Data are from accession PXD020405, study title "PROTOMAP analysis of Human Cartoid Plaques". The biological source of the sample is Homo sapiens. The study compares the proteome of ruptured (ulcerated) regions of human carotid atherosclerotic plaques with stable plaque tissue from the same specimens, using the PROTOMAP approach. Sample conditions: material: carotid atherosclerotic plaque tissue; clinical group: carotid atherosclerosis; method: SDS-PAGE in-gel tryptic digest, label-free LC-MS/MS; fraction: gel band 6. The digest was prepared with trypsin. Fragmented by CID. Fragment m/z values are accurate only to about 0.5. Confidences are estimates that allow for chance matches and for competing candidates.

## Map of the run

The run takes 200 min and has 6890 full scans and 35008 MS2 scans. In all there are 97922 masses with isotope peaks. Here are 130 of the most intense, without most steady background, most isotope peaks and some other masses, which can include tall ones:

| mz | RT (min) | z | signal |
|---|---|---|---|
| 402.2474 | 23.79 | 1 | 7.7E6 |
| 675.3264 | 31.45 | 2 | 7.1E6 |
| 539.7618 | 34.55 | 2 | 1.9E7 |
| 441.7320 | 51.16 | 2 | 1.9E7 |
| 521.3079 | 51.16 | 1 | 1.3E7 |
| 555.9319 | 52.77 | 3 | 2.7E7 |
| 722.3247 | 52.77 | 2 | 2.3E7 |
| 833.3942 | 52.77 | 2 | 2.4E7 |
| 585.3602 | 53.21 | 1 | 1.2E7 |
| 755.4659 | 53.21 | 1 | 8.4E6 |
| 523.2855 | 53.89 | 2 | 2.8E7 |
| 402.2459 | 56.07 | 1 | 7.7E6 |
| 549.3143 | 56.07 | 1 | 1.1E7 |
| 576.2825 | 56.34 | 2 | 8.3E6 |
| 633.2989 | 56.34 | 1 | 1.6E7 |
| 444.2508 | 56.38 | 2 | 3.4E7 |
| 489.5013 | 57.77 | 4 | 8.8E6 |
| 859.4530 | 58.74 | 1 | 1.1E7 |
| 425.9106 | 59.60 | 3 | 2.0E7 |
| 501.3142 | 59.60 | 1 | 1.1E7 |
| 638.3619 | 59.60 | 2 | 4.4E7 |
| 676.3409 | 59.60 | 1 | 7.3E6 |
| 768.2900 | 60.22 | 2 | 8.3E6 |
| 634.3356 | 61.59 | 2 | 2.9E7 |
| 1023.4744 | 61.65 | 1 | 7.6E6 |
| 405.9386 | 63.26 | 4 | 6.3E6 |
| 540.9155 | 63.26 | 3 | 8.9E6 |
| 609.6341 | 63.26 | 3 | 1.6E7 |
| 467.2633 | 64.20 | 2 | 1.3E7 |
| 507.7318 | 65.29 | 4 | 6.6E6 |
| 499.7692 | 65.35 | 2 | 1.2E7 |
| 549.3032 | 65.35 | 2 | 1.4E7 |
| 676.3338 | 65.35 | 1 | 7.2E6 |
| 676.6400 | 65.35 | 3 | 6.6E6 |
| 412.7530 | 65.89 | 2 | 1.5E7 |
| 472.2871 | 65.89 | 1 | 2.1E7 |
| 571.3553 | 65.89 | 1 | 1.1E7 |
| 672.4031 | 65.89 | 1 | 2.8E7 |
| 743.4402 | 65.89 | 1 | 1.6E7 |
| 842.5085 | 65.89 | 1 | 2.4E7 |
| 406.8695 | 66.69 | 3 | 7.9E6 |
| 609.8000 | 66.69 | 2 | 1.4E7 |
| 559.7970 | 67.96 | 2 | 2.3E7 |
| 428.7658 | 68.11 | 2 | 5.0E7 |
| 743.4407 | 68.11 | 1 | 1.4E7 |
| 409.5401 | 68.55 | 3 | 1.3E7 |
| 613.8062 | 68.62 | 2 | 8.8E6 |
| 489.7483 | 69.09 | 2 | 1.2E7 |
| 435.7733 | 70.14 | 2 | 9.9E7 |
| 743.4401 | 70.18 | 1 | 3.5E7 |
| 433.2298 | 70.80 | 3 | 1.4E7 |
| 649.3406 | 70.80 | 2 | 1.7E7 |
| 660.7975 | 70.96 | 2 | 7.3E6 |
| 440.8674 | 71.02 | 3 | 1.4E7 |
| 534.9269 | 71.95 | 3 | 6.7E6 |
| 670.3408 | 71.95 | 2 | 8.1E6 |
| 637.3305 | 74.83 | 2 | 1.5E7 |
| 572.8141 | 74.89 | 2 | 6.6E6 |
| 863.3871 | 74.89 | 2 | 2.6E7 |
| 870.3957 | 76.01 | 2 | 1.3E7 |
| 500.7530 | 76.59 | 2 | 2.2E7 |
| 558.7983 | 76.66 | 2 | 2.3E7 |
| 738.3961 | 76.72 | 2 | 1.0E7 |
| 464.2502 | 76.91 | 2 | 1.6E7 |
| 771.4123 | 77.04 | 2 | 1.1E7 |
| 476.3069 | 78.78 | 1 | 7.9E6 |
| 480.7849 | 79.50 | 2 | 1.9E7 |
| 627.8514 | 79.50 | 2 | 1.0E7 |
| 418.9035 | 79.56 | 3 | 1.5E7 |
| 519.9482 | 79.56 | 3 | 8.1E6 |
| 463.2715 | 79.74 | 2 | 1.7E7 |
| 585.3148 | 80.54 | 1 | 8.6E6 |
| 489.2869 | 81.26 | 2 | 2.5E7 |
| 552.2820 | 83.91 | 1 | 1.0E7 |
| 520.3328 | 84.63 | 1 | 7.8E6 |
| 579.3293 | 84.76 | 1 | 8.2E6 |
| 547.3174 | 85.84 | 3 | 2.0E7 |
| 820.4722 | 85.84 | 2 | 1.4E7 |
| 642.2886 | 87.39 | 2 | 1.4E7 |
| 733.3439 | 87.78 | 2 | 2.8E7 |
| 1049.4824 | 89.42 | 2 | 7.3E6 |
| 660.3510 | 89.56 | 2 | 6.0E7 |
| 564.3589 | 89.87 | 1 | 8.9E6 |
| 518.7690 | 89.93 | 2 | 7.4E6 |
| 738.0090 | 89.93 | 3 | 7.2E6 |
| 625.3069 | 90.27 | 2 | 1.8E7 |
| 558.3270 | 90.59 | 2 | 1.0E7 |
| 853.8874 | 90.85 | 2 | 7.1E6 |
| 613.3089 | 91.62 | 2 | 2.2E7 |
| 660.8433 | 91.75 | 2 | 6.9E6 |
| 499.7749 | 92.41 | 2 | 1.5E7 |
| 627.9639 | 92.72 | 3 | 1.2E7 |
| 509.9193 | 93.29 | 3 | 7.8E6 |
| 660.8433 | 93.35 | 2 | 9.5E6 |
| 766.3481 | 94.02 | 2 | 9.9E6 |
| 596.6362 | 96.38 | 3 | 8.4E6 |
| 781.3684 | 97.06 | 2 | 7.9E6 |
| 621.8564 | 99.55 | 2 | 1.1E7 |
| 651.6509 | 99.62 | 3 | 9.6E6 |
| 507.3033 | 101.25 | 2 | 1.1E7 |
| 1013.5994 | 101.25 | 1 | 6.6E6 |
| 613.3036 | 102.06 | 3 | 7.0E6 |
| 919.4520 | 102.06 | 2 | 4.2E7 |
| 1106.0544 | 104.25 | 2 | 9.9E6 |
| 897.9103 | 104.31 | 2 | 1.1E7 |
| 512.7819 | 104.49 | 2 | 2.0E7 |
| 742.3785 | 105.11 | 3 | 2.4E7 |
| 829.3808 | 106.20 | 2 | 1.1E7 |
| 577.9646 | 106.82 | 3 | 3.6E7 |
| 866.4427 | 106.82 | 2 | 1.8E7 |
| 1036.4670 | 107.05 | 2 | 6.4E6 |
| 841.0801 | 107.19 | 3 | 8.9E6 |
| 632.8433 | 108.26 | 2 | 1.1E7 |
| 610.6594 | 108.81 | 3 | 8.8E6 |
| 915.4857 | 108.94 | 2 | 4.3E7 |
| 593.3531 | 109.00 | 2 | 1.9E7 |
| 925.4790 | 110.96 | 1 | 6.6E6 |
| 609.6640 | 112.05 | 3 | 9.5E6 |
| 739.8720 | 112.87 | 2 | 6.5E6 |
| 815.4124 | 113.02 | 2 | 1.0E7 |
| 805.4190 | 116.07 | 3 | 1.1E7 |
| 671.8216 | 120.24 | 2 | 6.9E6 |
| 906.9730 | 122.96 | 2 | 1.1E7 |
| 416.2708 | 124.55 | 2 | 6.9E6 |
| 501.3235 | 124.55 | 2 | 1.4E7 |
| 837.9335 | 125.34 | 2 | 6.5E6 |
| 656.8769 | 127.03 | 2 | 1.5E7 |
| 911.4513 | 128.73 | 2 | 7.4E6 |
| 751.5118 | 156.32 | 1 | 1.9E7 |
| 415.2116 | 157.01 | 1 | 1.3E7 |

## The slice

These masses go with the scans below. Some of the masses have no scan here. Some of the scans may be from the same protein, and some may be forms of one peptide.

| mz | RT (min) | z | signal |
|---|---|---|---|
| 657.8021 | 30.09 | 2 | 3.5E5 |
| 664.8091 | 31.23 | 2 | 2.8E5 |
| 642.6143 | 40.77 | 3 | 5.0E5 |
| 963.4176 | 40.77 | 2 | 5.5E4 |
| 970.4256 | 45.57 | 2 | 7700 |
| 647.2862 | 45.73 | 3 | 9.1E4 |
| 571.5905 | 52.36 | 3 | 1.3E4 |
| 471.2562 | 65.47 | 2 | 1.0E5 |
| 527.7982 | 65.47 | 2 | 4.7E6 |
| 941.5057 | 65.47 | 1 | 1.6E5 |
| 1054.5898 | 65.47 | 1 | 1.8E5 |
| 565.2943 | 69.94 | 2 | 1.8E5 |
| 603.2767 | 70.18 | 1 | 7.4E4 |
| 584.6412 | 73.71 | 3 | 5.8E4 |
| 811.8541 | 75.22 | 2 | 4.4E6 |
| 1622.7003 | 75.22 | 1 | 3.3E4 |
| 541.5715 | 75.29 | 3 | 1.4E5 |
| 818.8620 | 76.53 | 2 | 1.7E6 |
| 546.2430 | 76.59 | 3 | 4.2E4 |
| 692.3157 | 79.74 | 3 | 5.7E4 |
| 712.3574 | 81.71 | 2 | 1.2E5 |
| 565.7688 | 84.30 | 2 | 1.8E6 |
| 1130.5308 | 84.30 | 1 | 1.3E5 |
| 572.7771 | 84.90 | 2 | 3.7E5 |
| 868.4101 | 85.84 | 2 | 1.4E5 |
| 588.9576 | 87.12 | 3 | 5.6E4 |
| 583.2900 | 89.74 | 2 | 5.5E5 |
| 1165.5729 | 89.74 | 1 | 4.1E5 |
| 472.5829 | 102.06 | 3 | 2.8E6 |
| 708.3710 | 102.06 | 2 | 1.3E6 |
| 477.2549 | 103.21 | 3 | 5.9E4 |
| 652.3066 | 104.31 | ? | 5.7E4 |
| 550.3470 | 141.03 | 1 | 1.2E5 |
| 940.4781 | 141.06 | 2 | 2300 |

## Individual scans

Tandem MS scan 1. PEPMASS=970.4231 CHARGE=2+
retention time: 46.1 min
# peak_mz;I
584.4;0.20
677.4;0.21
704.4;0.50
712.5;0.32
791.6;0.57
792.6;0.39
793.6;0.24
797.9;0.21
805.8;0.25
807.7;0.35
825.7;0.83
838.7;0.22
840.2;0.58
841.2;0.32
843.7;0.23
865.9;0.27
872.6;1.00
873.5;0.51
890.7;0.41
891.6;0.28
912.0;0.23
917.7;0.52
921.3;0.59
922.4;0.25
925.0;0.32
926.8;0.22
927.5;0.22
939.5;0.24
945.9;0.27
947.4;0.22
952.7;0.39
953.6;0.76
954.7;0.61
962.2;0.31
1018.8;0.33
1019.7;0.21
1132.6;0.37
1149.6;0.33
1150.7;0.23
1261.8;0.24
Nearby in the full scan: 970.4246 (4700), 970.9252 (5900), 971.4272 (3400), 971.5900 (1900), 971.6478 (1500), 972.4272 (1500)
Ion assignments:
y5	677.4
y6	791.6
y13^2	840.2
y7	890.7
y7 iso1	891.6
y8	1018.8
y8 iso1	1019.7
y9	1132.6
b9	1149.6
b9 iso1	1150.7
Interpretation: SC(pam)C(cam)EEQNKVNC(cam)LQTR (confidence 0.75)

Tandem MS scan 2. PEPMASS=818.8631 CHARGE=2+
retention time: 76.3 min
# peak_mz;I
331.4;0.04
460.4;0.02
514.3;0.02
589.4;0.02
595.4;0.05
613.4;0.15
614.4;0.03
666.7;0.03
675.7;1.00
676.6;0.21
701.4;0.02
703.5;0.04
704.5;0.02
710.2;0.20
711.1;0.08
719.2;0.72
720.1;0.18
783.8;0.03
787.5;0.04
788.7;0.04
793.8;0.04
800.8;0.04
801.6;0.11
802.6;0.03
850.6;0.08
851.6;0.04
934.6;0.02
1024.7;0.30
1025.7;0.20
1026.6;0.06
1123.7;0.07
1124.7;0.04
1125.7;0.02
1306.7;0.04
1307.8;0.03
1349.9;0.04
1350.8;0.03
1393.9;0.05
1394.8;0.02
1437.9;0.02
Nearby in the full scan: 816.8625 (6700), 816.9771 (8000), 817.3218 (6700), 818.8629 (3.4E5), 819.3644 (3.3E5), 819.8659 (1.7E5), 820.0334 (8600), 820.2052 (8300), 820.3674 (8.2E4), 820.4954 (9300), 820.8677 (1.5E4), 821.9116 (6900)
Ion assignments:
y3	331.4
y4	460.4
b5	514.3
y5	589.4
b6-H2O	595.4
b6	613.4
b6 iso1	614.4
y11-H2O^2	666.7
y11^2	675.7
y6	703.5
y6 iso1	704.5
y12-H2O^2	710.2
y12^2	719.2
y13^2	783.8
b7	787.5
y7	850.6
y7 iso1	851.6
b8	934.6
y8	1024.7
y8 iso1	1025.7
y9	1123.7
y9 iso1	1124.7
b11	1306.7
b11 iso1	1307.8
y11	1349.9
y11 iso1	1350.8
b12	1393.9
b12 iso1	1394.8
Interpretation: AESPEVC(pam)FNEESPK (confidence 0.90)

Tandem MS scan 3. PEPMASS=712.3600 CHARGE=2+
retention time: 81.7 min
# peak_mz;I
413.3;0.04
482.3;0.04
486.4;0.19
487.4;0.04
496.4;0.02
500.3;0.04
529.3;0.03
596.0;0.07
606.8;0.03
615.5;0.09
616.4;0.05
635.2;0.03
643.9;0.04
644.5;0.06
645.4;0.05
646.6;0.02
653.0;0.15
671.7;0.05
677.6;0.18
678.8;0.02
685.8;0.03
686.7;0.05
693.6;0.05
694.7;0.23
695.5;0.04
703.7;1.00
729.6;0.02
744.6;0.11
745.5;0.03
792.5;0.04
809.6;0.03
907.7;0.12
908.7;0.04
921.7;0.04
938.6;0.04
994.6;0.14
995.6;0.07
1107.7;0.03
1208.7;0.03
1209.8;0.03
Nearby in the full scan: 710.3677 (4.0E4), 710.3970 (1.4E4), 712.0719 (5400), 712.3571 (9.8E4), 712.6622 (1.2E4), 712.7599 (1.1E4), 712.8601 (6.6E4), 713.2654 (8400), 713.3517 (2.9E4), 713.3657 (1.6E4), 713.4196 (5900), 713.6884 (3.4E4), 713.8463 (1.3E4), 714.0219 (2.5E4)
Ion assignments:
b4-NH3	413.3
y4	486.4
y4 iso1	487.4
b5-NH3	500.3
y5	615.5
b11^2	653.0
p-H2O^2	703.7
y6	744.6
y6 iso1	745.5
b7-NH3	792.5
b7	809.6
y7	907.7
y7 iso1	908.7
b8	938.6
y8	994.6
y8 iso1	995.6
y9	1107.7
y10	1208.7
y10 iso1	1209.8
Interpretation: QSTLSYQ(deam)EPLRT (confidence 0.98)

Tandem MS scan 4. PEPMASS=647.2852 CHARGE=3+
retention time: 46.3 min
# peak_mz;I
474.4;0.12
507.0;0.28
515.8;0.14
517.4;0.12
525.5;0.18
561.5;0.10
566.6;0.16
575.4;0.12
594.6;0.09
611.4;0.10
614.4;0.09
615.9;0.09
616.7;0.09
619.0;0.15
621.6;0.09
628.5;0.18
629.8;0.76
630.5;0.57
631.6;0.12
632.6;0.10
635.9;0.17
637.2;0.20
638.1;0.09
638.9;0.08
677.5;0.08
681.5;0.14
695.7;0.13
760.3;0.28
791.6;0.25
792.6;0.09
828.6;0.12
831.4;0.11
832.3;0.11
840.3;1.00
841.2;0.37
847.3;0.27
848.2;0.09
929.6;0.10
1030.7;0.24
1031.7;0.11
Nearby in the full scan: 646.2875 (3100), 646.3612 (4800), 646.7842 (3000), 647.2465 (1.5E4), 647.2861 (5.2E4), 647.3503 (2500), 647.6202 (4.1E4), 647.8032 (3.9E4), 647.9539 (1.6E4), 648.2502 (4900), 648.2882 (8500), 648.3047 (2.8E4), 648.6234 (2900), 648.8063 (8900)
Ion assignments:
y4	517.4
b9^2	575.4
y10^2	630.5
y5	677.5
y11^2	695.7
y13^2	840.3
Interpretation: SC(pam)C(cam)EEQNKVNC(cam)LQTR (confidence 0.75)

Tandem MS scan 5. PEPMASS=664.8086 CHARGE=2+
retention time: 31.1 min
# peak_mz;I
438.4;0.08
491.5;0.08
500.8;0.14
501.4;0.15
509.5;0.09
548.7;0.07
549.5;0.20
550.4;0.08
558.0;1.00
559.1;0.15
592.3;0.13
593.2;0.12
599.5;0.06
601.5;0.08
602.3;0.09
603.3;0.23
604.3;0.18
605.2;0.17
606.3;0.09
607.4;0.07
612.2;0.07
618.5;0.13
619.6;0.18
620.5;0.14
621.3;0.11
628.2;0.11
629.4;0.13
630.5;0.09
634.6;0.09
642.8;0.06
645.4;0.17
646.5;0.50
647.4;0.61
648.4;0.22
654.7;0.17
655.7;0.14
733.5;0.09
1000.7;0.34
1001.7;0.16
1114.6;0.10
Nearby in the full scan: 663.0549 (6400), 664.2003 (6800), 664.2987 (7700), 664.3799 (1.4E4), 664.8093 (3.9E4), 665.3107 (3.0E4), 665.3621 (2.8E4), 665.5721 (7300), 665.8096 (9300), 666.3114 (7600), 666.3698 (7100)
Ion assignments:
y8^2	500.8
y9^2	558.0
y4-NH3	601.5
y4	618.5
y5	733.5
y8	1000.7
y8 iso1	1001.7
y9	1114.6
Interpretation: TINPAVDHC(pam)C(cam)K (confidence 0.30)

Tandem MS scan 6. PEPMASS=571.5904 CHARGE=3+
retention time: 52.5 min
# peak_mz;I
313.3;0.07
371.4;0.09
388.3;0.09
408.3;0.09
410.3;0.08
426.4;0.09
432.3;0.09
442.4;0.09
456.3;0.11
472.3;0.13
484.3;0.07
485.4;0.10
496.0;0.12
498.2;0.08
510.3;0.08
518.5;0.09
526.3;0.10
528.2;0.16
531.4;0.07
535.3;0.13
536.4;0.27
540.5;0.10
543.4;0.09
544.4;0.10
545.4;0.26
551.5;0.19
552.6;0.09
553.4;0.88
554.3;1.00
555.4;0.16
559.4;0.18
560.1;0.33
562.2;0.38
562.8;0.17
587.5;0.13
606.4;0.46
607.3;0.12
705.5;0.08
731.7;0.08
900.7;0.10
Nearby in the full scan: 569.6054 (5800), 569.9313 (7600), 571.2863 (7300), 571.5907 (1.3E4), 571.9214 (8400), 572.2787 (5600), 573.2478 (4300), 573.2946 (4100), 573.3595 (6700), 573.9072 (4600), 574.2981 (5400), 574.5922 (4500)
Ion assignments:
y6^2	410.3
y3	432.3
y8^2	518.5
b10-H2O^2 or b5-H2O	545.4
b10^2	554.3
y4	606.4
y4 iso1	607.3
Interpretation: EGKFTDSENVC(pam)QER (confidence 0.40)

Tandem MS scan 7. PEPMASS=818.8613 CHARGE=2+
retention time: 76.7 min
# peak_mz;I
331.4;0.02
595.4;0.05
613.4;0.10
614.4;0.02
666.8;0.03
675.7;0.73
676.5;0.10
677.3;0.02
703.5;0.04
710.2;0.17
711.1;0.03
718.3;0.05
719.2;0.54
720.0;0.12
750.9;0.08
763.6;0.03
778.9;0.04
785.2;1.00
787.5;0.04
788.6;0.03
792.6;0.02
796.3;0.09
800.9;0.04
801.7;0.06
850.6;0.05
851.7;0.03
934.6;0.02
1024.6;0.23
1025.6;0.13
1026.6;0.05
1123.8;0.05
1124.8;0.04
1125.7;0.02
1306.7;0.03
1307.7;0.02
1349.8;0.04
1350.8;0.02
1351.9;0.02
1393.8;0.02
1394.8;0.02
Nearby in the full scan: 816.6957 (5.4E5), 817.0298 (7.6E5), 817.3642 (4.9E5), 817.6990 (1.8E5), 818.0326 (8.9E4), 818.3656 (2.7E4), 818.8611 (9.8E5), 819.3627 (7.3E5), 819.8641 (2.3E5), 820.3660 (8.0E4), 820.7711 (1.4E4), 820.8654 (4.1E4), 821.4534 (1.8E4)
Same precursor as scan 2 and at about the same time. Recurring here: scan 2's y3, y6, y7, y8, y9, y11, y11^2 and y12^2.
Ion assignments:
y3	331.4
b6-H2O	595.4
b6	613.4
b6 iso1	614.4
y11^2	675.7
y6	703.5
y12-H2O^2	710.2
y12^2	719.2
b7	787.5
b7 iso1	788.6
y7	850.6
y7 iso1	851.7
b8	934.6
y8	1024.6
y8 iso1	1025.6
y9	1123.8
y9 iso1	1124.8
b11	1306.7
b11 iso1	1307.7
y11	1349.8
y11 iso1	1350.8
b12	1393.8
b12 iso1	1394.8
Interpretation: AESPEVC(pam)FNEESPK (confidence 0.90)

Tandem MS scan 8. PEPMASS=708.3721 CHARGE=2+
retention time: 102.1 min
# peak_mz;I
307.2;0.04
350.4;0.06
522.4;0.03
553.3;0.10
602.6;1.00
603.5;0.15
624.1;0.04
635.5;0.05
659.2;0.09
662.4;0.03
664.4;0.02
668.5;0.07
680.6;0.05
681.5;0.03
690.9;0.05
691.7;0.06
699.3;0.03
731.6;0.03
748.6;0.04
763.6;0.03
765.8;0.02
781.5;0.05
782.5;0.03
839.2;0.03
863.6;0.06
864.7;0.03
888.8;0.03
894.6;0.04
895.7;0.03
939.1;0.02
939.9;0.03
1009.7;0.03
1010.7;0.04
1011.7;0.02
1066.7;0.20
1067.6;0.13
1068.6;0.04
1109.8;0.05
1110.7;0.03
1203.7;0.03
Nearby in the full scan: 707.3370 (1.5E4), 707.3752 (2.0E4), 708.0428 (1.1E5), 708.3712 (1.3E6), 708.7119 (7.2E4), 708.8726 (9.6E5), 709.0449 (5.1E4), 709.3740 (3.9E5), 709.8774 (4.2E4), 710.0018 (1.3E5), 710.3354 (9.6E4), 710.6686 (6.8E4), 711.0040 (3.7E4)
Ion assignments:
y2	307.2
b3	350.4
b5	522.4
y4	553.3
y10^2	602.6
b6	635.5
y11^2	659.2
y5	668.5
b7	748.6
y6-H2O	763.6
y6	781.5
y6 iso1	782.5
b8	863.6
b8 iso1	864.7
y7	894.6
y7 iso1	895.7
y8	1009.7
b9	1010.7
b9 iso1	1011.7
y9	1066.7
y9 iso1	1067.6
b10	1109.8
b10 iso1	1110.7
y10	1203.7
Interpretation: VLHGDLIDFVC(cam)K (confidence 0.99)

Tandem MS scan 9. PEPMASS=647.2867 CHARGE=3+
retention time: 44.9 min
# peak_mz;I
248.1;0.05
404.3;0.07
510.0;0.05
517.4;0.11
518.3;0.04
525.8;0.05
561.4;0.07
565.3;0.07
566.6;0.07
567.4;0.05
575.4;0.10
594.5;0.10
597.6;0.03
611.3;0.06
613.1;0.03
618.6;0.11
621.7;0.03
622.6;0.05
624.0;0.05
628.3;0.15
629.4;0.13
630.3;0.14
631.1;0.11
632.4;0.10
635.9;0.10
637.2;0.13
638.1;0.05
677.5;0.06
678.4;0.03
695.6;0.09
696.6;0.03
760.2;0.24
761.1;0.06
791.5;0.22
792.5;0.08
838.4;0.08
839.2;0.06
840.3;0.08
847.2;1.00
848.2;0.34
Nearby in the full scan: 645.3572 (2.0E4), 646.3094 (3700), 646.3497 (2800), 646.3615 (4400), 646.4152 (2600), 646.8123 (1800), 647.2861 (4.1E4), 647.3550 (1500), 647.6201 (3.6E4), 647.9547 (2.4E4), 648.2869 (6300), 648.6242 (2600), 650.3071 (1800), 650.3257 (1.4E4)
Ion assignments:
b2	248.1
y3	404.3
y8^2	510.0
y4	517.4
y4 iso1	518.3
b8^2	525.8
b9^2	575.4
y14^3	618.6
y5	677.5
y5 iso1	678.4
y11^2	695.6
y12^2 or b12-H2O^2	760.2
y6	791.5
y6 iso1	792.5
y13^2	847.2
Interpretation: SC(cam)C(pam)EEQNKVNC(cam)LQTR (confidence 0.75)

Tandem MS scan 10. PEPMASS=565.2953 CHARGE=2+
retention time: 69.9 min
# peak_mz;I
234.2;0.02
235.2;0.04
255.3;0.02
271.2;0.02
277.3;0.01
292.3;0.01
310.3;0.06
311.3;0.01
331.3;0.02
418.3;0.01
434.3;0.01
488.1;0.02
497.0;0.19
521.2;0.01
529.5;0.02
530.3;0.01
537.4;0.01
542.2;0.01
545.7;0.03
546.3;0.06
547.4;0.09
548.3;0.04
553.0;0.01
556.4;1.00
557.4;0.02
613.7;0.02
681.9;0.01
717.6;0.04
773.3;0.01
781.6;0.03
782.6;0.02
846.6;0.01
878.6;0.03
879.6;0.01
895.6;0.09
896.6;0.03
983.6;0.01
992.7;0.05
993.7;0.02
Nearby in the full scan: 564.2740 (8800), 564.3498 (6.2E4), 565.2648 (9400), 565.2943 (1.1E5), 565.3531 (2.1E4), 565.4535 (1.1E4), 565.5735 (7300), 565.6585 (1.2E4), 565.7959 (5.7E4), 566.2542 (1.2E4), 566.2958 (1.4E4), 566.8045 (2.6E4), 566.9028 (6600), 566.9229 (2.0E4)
Ion assignments:
b2	235.2
y3	434.3
y8^2	497.0
y4	547.4
y4 iso1	548.3
p-H2O^2	556.4
y6	781.6
y6 iso1	782.6
y7-NH3	878.6
y7-NH3 iso1	879.6
y7	895.6
y7 iso1	896.6
b8	983.6
y8	992.7
y8 iso1	993.7
Interpretation: HPNSFIC(pam)LK (confidence 0.65)

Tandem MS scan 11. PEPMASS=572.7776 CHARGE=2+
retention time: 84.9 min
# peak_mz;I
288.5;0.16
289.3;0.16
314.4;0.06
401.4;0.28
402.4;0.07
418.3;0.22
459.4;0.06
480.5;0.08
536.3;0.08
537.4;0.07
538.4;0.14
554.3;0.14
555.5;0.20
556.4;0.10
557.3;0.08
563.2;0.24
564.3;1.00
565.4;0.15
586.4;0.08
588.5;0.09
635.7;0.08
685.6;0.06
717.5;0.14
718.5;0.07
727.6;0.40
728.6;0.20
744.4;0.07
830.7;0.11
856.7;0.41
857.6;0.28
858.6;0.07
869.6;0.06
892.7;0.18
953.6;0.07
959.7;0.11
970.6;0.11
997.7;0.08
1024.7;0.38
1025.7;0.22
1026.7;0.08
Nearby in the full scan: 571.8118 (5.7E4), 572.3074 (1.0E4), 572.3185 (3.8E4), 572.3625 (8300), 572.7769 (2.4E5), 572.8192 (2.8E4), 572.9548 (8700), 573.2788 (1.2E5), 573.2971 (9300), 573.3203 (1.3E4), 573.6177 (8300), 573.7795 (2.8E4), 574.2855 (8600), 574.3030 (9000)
Ion assignments:
y2	288.5
b2	289.3
y3	401.4
y3 iso1	402.4
b3	418.3
y5	727.6
y5 iso1	728.6
b5	744.4
y6	856.7
y6 iso1	857.6
y7 or b7	970.6
Interpretation: C(pam)NEYYLLR (confidence 0.75)

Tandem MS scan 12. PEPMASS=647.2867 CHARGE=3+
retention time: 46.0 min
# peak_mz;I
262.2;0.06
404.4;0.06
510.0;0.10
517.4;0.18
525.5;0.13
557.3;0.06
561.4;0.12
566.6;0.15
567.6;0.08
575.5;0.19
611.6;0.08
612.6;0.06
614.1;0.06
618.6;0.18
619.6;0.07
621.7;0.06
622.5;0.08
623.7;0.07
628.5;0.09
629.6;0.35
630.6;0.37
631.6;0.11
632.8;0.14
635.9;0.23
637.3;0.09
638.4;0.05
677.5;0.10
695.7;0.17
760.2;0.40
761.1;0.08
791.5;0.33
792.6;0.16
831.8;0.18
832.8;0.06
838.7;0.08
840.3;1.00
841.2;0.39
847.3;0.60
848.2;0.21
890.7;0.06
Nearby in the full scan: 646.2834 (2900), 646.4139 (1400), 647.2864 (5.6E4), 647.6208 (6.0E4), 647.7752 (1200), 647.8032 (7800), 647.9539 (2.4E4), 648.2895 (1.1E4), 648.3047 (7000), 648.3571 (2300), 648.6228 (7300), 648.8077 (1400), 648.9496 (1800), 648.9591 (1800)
Ion assignments:
b2	262.2
y3	404.4
y8^2	510.0
y4	517.4
b9^2	575.5
y14^3	618.6
y10^2	630.6
y5	677.5
y11^2	695.7
y12^2	760.2
y6	791.5
y6 iso1	792.6
y13^2	840.3
y7	890.7
Interpretation: SC(pam)C(cam)EEQNKVNC(cam)LQTR (confidence 0.75)

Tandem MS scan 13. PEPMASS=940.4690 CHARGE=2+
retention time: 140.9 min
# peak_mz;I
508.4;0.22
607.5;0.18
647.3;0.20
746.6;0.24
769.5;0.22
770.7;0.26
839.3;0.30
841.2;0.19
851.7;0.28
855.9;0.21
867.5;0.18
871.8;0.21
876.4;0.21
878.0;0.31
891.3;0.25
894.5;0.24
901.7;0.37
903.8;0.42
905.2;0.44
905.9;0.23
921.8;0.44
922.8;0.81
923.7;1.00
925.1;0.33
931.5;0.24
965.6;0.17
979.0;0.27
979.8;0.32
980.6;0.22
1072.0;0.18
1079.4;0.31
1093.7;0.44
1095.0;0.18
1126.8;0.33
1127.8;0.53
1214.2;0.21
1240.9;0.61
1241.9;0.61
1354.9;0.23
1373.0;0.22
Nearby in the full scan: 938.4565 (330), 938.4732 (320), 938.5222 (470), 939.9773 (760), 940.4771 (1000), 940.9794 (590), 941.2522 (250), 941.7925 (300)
Ion assignments: -
Interpretation: unknown

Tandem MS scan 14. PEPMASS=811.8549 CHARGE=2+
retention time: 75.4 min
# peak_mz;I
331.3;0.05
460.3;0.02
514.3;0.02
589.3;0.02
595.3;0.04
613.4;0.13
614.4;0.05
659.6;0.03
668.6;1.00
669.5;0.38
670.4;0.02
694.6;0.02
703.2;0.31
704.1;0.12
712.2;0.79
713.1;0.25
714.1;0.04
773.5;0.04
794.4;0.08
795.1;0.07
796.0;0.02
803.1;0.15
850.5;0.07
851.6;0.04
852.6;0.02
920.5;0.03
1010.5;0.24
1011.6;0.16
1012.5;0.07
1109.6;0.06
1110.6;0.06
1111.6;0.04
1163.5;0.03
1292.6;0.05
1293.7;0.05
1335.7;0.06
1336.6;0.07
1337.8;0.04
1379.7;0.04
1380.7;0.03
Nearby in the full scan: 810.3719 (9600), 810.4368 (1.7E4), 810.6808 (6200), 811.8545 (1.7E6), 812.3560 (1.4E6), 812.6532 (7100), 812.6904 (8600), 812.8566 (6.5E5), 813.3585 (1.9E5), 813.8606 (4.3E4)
Relative to scan 7, this peptide measures about 14.01 Da lighter. Recurring here: scan 7's b6, y3 and y7. Moved by the same mass: scan 7's b7 to 773.5, b8 to 920.5, b11 to 1292.6, b12 to 1379.7, y8 to 1010.5.
Ion assignments:
y3	331.3
y4	460.3
b5	514.3
y5	589.3
b6-H2O	595.3
b6	613.4
b6 iso1	614.4
y11^2	668.6
y12-H2O^2 or y6	703.2
y12^2	712.2
b7	773.5
p-H2O^2	803.1
y7	850.5
y7 iso1	851.6
b8	920.5
y8	1010.5
y8 iso1	1011.6
y9	1109.6
b10	1163.5
b11	1292.6
b11 iso1	1293.7
y11	1335.7
b12	1379.7
b12 iso1	1380.7
Interpretation: AESPEVC(cam)FNEESPK (confidence 0.99)

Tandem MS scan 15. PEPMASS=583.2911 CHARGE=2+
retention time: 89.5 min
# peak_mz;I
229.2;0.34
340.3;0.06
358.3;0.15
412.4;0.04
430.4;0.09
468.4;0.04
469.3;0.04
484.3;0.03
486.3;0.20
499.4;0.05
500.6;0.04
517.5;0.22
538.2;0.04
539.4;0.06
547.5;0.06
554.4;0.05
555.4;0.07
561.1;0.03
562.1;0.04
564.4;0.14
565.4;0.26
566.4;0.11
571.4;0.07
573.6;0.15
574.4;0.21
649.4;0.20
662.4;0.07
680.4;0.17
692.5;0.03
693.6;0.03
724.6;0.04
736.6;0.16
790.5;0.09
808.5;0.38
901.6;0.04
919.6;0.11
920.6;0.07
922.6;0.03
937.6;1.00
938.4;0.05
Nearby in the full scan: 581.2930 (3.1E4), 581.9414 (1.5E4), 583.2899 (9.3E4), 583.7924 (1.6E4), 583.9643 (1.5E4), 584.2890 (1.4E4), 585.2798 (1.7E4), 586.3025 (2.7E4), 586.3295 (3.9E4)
Relative to scan 3, this peptide measures about 258.14 Da lighter. Shifted by that mass: scan 3's b8 to 680.4 (b6 here), y6 to 486.3 (y4 here), y7 to 649.4 (y5 here), y8 to 736.6 (y6 here).
Ion assignments:
y2	229.2
y3-H2O	340.3
y3	358.3
b4-H2O	412.4
b4	430.4
y4-H2O	468.4
y4	486.3
b5-H2O	499.4
b5	517.5
p-H2O^2	574.4
y5	649.4
b6-H2O	662.4
b6	680.4
y6	736.6
b7-H2O	790.5
b7	808.5
b8-H2O	919.6
b8	937.6
b8 iso1	938.4
Interpretation: QSTLSYQEPL (confidence 0.99)

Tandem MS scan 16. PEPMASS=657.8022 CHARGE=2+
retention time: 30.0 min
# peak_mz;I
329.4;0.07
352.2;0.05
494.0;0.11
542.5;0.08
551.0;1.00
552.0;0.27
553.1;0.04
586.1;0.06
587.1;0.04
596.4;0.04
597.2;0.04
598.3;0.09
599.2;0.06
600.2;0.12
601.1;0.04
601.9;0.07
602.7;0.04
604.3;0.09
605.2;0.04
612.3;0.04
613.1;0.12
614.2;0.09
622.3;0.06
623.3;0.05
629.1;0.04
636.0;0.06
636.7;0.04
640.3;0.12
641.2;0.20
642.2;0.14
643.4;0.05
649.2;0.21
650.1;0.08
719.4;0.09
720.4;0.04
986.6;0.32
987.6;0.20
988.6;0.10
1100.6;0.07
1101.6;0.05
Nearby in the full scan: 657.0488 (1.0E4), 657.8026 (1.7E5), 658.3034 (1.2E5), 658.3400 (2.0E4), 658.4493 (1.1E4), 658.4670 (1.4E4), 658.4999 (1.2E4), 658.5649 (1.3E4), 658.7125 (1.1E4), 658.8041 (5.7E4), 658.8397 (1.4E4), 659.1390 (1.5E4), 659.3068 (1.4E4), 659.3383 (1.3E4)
Ion assignments:
b3	329.4
y8^2	494.0
y9^2	551.0
b6	596.4
y4	604.3
y4 iso1	605.2
p-H2O^2	649.2
y5	719.4
y5 iso1	720.4
y8	986.6
y8 iso1	987.6
y9	1100.6
y9 iso1	1101.6
Interpretation: TINPAVDHC(cam)C(cam)K (confidence 0.90)

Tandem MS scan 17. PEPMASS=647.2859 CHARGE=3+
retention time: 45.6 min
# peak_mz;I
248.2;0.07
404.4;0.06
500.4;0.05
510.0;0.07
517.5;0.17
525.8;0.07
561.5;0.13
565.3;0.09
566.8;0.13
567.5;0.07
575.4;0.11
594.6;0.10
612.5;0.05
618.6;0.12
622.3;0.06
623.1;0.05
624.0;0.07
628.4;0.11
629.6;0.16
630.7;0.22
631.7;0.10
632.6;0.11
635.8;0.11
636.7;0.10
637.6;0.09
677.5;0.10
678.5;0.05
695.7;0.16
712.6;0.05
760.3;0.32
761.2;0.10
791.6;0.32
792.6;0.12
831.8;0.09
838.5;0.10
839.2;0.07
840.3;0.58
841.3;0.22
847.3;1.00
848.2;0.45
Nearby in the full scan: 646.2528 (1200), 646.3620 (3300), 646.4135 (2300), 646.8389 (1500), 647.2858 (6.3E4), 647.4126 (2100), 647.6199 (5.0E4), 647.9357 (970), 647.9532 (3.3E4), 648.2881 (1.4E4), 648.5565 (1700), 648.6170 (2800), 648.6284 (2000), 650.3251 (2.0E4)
Ion assignments:
b2	248.2
y3	404.4
y4-NH3	500.4
y8^2	510.0
y4	517.5
b8^2	525.8
y13^3	565.3
b9^2	575.4
y14^3	618.6
b10^2	632.6
y5	677.5
y5 iso1	678.5
y11^2	695.7
b11^2	712.6
y12^2	760.3
y6	791.6
y6 iso1	792.6
y13^2	847.3
Interpretation: SC(cam)C(pam)EEQNKVNC(cam)LQTR (confidence 0.75)

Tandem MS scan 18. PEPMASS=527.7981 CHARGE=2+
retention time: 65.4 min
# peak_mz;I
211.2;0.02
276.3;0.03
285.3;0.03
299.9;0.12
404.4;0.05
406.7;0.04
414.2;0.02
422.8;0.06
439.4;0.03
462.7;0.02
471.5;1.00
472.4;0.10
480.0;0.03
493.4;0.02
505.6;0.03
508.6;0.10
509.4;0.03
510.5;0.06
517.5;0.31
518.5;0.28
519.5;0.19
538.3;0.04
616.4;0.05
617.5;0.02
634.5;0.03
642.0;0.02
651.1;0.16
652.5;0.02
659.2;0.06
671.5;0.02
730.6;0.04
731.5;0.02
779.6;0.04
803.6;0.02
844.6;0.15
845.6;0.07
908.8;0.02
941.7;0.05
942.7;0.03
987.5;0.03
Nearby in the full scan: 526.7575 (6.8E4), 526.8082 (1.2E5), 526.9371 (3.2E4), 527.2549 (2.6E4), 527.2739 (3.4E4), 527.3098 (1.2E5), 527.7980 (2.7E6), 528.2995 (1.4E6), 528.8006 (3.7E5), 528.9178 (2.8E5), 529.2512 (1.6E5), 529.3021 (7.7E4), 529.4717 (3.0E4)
Ion assignments:
b2	211.2
y2	276.3
y5-H2O^2	299.9
y3	404.4
y7^2	422.8
b4	439.4
y8^2	471.5
y4	517.5
b5	538.3
y5	616.4
y5 iso1	617.5
b6-NH3	634.5
y6	730.6
y6 iso1	731.5
b7	779.6
y7	844.6
y7 iso1	845.6
b8	908.8
y8	941.7
y8 iso1	942.7
Interpretation: LPNNVLQEK (confidence 0.99)

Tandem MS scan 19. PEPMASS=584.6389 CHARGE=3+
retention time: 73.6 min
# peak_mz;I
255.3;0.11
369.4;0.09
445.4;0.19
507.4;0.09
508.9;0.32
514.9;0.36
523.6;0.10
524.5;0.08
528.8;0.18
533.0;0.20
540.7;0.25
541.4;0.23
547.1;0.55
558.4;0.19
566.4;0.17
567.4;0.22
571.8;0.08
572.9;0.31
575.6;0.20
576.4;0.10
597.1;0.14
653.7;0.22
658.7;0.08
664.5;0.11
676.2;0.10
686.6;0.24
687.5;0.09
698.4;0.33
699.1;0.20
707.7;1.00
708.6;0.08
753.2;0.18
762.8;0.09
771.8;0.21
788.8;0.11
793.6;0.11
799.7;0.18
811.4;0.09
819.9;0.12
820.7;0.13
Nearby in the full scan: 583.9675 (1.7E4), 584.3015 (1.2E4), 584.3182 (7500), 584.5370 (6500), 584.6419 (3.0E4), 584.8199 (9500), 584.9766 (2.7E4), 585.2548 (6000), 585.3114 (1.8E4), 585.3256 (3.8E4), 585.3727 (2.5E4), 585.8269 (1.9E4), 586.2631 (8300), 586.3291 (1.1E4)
Ion assignments:
y4	445.4
y9^2 or b10^2	533.0
b6-NH3 or y5-NH3	541.4
b6 or y5	558.4
y10^2 or b11^2	597.1
b12^2	653.7
y12^2	676.2
y6	686.6
y6 iso1	687.5
b14^2	753.2
b15^2	788.8
Interpretation: LSAQSAQYSQQLQAAR as its M+2 isotope (confidence 0.25)

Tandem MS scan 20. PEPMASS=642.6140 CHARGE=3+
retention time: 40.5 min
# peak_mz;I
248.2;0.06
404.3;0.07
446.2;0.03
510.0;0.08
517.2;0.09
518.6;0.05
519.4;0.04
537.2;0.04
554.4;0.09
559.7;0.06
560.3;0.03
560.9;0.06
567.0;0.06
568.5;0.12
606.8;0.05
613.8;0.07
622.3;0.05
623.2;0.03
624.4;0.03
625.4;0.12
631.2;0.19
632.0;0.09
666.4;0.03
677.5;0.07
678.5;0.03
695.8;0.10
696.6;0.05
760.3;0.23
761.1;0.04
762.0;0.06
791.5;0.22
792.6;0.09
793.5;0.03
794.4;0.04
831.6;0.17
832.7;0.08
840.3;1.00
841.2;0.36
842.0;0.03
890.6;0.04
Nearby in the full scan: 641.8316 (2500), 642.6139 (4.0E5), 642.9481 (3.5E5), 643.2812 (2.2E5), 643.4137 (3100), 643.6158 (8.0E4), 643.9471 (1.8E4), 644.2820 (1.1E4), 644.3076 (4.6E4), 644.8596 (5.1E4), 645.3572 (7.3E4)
Ion assignments:
b2	248.2
y3	404.3
y8^2 or b8-H2O^2	510.0
b4	537.2
y9^2	567.0
b9^2	568.5
b10^2	625.4
y10^2	631.2
b5	666.4
y5	677.5
y5 iso1	678.5
y11^2	695.8
y12^2	760.3
b12^2	762.0
y6	791.5
y6 iso1	792.6
b6	794.4
y13^2	840.3
y7	890.6
Interpretation: SC(cam)C(cam)EEQNKVNC(cam)LQTR (confidence 0.99)

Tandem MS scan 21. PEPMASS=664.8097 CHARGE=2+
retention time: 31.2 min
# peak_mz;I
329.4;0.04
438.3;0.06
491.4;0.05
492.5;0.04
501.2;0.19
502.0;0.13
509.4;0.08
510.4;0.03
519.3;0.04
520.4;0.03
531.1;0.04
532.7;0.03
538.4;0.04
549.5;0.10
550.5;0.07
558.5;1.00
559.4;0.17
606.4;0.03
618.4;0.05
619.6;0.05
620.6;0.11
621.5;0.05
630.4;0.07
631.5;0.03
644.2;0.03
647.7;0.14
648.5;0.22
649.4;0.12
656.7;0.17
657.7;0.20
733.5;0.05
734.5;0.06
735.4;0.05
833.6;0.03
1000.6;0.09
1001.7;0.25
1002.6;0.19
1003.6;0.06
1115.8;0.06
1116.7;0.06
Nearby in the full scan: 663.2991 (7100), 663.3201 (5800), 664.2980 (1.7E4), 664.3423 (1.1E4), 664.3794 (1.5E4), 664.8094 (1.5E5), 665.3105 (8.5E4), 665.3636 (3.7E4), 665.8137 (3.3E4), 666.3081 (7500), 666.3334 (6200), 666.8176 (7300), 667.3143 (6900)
Ion assignments: -
Interpretation: no confident match

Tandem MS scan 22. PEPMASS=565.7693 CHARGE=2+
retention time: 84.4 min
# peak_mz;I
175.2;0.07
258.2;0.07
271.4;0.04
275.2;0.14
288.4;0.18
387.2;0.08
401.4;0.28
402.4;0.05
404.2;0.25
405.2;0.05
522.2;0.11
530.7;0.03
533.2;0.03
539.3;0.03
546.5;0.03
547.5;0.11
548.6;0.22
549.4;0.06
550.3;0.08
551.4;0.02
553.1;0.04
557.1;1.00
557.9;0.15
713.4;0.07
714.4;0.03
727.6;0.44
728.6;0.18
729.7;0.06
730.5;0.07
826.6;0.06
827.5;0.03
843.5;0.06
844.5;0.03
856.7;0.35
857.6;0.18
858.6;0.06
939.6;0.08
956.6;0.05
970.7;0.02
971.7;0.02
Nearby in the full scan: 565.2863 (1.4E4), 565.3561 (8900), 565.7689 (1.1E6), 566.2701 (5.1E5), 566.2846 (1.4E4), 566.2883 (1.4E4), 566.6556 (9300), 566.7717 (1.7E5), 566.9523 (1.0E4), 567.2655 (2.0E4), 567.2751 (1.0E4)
Ion assignments:
y1	175.2
b2-NH3	258.2
y2-NH3	271.4
b2	275.2
y2	288.4
b3-NH3	387.2
y3	401.4
y3 iso1	402.4
b3	404.2
b3 iso1	405.2
a4	539.3
y4-H2O	546.5
y4-NH3	547.5
b4-NH3	550.3
b4-NH3 iso1	551.4
p-H2O^2	557.1
b5-NH3	713.4
b5-NH3 iso1	714.4
y5	727.6
y5 iso1	728.6
b5	730.5
b6-NH3	826.6
b6-NH3 iso1	827.5
b6	843.5
b6 iso1	844.5
y6	856.7
y6 iso1	857.6
b7-NH3	939.6
b7	956.6
y7	970.7
Interpretation: C(cam)NEYYLLR (confidence 0.99)

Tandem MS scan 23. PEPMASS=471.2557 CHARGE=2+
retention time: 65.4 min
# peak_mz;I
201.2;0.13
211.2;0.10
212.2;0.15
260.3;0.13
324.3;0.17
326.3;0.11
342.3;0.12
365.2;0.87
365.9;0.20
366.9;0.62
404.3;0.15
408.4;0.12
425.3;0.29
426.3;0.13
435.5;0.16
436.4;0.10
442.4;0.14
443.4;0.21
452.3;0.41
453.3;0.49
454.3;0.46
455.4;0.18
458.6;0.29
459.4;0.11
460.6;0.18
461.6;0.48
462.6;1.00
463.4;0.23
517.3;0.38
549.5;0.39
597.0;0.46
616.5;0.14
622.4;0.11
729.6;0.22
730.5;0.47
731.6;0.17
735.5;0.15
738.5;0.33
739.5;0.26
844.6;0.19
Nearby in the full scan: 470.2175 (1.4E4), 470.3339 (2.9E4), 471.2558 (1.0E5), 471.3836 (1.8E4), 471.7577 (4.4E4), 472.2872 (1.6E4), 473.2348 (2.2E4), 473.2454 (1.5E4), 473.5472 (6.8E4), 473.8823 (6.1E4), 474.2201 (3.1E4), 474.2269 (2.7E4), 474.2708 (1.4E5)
Relative to scan 18, this peptide measures about 113.08 Da lighter. The two peak together, so the shorter may have broken off the longer in the ion source. Recurring here: scan 18's y3, y4, y5, y6 and y7. Shifted by that mass, divided by the ion's charge: scan 18's b4 to 326.3 (b3 here), b5 to 425.3 (b4 here), y7^2 to 365.9 (y6^2 here).
Ion assignments:
b2	212.2
b3	326.3
y6^2	365.9
y3	404.3
b4-NH3	408.4
b4	425.3
p-H2O^2	462.6
y4	517.3
y5	616.5
y6	730.5
y6 iso1	731.6
y7	844.6
Interpretation: PNNVLQEK (confidence 0.99)

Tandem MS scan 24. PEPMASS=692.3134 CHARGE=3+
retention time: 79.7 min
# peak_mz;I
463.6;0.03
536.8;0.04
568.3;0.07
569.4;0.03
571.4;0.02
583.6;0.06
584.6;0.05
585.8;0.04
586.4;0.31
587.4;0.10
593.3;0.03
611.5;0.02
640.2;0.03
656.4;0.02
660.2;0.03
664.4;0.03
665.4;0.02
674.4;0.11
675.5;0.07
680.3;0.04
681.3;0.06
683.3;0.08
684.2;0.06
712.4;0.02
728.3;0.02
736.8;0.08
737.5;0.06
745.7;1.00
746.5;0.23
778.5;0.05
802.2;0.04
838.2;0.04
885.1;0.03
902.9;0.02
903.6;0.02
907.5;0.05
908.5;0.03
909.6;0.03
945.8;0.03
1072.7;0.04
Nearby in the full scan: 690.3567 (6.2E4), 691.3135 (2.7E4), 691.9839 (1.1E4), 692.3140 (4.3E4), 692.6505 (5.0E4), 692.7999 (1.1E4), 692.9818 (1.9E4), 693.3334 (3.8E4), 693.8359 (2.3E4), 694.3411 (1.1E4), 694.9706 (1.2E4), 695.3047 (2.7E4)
Ion assignments:
b5	586.4
b5 iso1	587.4
y5	664.4
b6	683.3
y12^2	745.7
y6	778.5
b15^2	885.1
y7	907.5
y7 iso1	908.5
b8	909.6
Interpretation: GKWTLPPEC(cam)VENNENC(cam)K (confidence 0.99)

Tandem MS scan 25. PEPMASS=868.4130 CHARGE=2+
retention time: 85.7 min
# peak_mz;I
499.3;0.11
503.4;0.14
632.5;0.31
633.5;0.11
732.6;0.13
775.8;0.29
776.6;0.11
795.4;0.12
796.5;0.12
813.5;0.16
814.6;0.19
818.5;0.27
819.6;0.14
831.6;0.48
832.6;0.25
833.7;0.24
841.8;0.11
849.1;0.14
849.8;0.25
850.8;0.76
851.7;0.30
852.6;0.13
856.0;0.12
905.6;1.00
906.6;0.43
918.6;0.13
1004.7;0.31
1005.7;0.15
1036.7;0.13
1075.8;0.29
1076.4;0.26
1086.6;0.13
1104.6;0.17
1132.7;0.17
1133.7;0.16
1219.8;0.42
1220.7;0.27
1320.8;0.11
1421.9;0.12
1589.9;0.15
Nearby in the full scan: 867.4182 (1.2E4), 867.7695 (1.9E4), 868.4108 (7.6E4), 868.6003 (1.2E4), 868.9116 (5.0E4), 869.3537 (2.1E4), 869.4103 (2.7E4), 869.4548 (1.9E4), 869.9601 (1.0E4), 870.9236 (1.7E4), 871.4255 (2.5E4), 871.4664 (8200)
Ion assignments:
b5-H2O	499.3
y4	503.4
y5	632.5
y5 iso1	633.5
b7	732.6
y13^2	775.8
b8-H2O	813.5
y6	818.5
y6 iso1	819.6
b8	831.6
b8 iso1	832.6
y7	905.6
y7 iso1	906.6
b9	918.6
y8	1004.7
y8 iso1	1005.7
b10-H2O	1086.6
b10	1104.6
y9	1132.7
y10	1219.8
y10 iso1	1220.7
y11	1320.8
y12	1421.9
b14	1589.9
Interpretation: GEQTTSQVSWEQDLK (confidence 0.99)

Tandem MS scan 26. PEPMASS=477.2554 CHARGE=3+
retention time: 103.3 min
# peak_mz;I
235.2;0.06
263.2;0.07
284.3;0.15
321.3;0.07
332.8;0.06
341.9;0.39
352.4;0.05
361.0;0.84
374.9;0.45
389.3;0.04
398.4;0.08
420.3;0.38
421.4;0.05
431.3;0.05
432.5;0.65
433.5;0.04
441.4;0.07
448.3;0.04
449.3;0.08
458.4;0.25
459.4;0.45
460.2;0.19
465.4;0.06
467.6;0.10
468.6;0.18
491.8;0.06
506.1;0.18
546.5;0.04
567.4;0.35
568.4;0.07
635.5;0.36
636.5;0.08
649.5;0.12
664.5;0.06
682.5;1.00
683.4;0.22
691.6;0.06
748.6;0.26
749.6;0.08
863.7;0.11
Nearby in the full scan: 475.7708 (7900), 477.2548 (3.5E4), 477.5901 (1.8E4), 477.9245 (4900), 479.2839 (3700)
Ion assignments:
y4^2	284.3
y2	321.3
y5^2	341.9
b7^2	374.9
y6^2	398.4
y3	420.3
y3 iso1	421.4
b8^2	432.5
b9^2	506.1
b10-H2O^2	546.5
y4	567.4
y4 iso1	568.4
b6	635.5
b6 iso1	636.5
y5-H2O	664.5
y5	682.5
y5 iso1	683.4
b7	748.6
b7 iso1	749.6
b8	863.7
Interpretation: VLHGDLIDFVC(pam)K (confidence 0.40)

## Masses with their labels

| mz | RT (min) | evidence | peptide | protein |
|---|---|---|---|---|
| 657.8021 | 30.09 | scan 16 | TINPAVDHC(cam)C(cam)K | AFM |
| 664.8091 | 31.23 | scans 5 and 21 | TINPAVDHC(pam)C(cam)K (only a guess) | AFM, if the peptide is right |
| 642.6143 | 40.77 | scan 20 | SC(cam)C(cam)EEQNKVNC(cam)LQTR | AFM |
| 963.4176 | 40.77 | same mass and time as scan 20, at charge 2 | SC(cam)C(cam)EEQNKVNC(cam)LQTR | AFM |
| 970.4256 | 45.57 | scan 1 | SC(pam)C(cam)EEQNKVNC(cam)LQTR (uncertain) | AFM, if the peptide is right |
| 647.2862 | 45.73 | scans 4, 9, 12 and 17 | SC(cam)C(pam)EEQNKVNC(cam)LQTR (uncertain) | AFM, if the peptide is right |
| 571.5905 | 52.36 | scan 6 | EGKFTDSENVC(pam)QER (only a guess) | AFM, if the peptide is right |
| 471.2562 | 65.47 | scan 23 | PNNVLQEK | AFM |
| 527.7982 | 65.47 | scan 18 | LPNNVLQEK | AFM |
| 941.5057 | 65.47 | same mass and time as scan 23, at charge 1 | PNNVLQEK | AFM |
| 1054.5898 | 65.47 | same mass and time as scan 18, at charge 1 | LPNNVLQEK | AFM |
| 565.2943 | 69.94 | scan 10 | HPNSFIC(pam)LK (uncertain) | OGN, if the peptide is right |
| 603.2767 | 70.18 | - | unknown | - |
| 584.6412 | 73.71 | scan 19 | LSAQSAQYSQQLQAAR as its M+2 isotope (only a guess) | FCHSD1, if the peptide is right |
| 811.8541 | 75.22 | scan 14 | AESPEVC(cam)FNEESPK | AFM |
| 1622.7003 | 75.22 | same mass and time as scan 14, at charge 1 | AESPEVC(cam)FNEESPK | AFM |
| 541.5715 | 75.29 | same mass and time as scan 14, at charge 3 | AESPEVC(cam)FNEESPK | AFM |
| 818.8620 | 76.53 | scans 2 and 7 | AESPEVC(pam)FNEESPK | AFM |
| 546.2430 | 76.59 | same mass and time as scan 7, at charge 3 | AESPEVC(pam)FNEESPK | AFM |
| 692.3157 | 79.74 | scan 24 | GKWTLPPEC(cam)VENNENC(cam)K | F13B |
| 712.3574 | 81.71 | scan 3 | QSTLSYQ(deam)EPLRT | F13B |
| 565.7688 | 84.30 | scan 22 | C(cam)NEYYLLR | F13B |
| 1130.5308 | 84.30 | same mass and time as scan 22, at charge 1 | C(cam)NEYYLLR | F13B |
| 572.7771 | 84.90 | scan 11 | C(pam)NEYYLLR (uncertain) | F13B, if the peptide is right |
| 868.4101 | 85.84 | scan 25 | GEQTTSQVSWEQDLK | FCHSD1 |
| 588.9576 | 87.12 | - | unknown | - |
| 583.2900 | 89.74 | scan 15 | QSTLSYQEPL | F13B |
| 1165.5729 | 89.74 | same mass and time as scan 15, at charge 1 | QSTLSYQEPL | F13B |
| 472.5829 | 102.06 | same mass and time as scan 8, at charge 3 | VLHGDLIDFVC(cam)K | F13B |
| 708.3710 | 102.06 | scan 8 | VLHGDLIDFVC(cam)K | F13B |
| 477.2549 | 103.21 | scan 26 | VLHGDLIDFVC(pam)K (only a guess) | F13B, if the peptide is right |
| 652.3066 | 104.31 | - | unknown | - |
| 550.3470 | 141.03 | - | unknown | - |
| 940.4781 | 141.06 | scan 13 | unknown | - |

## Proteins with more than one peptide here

- Scans 2, 7, 14, 16, 18, 20 and 23: 5 peptides of Afamin (AFM, P43652). These scans cover residues 89-97, 191-205, 490-500 and 583-596 of its 599 residues. Scans 1, 4, 5, 6, 9, 12 and 17 may belong here too.
- Scans 3, 8, 15, 22 and 24: 5 peptides of Coagulation factor XIII B chain (F13B, P05160). These scans cover residues 381-397, 425-432, 476-487 and 650-661 of its 661 residues. Scans 11 and 26 may belong here too.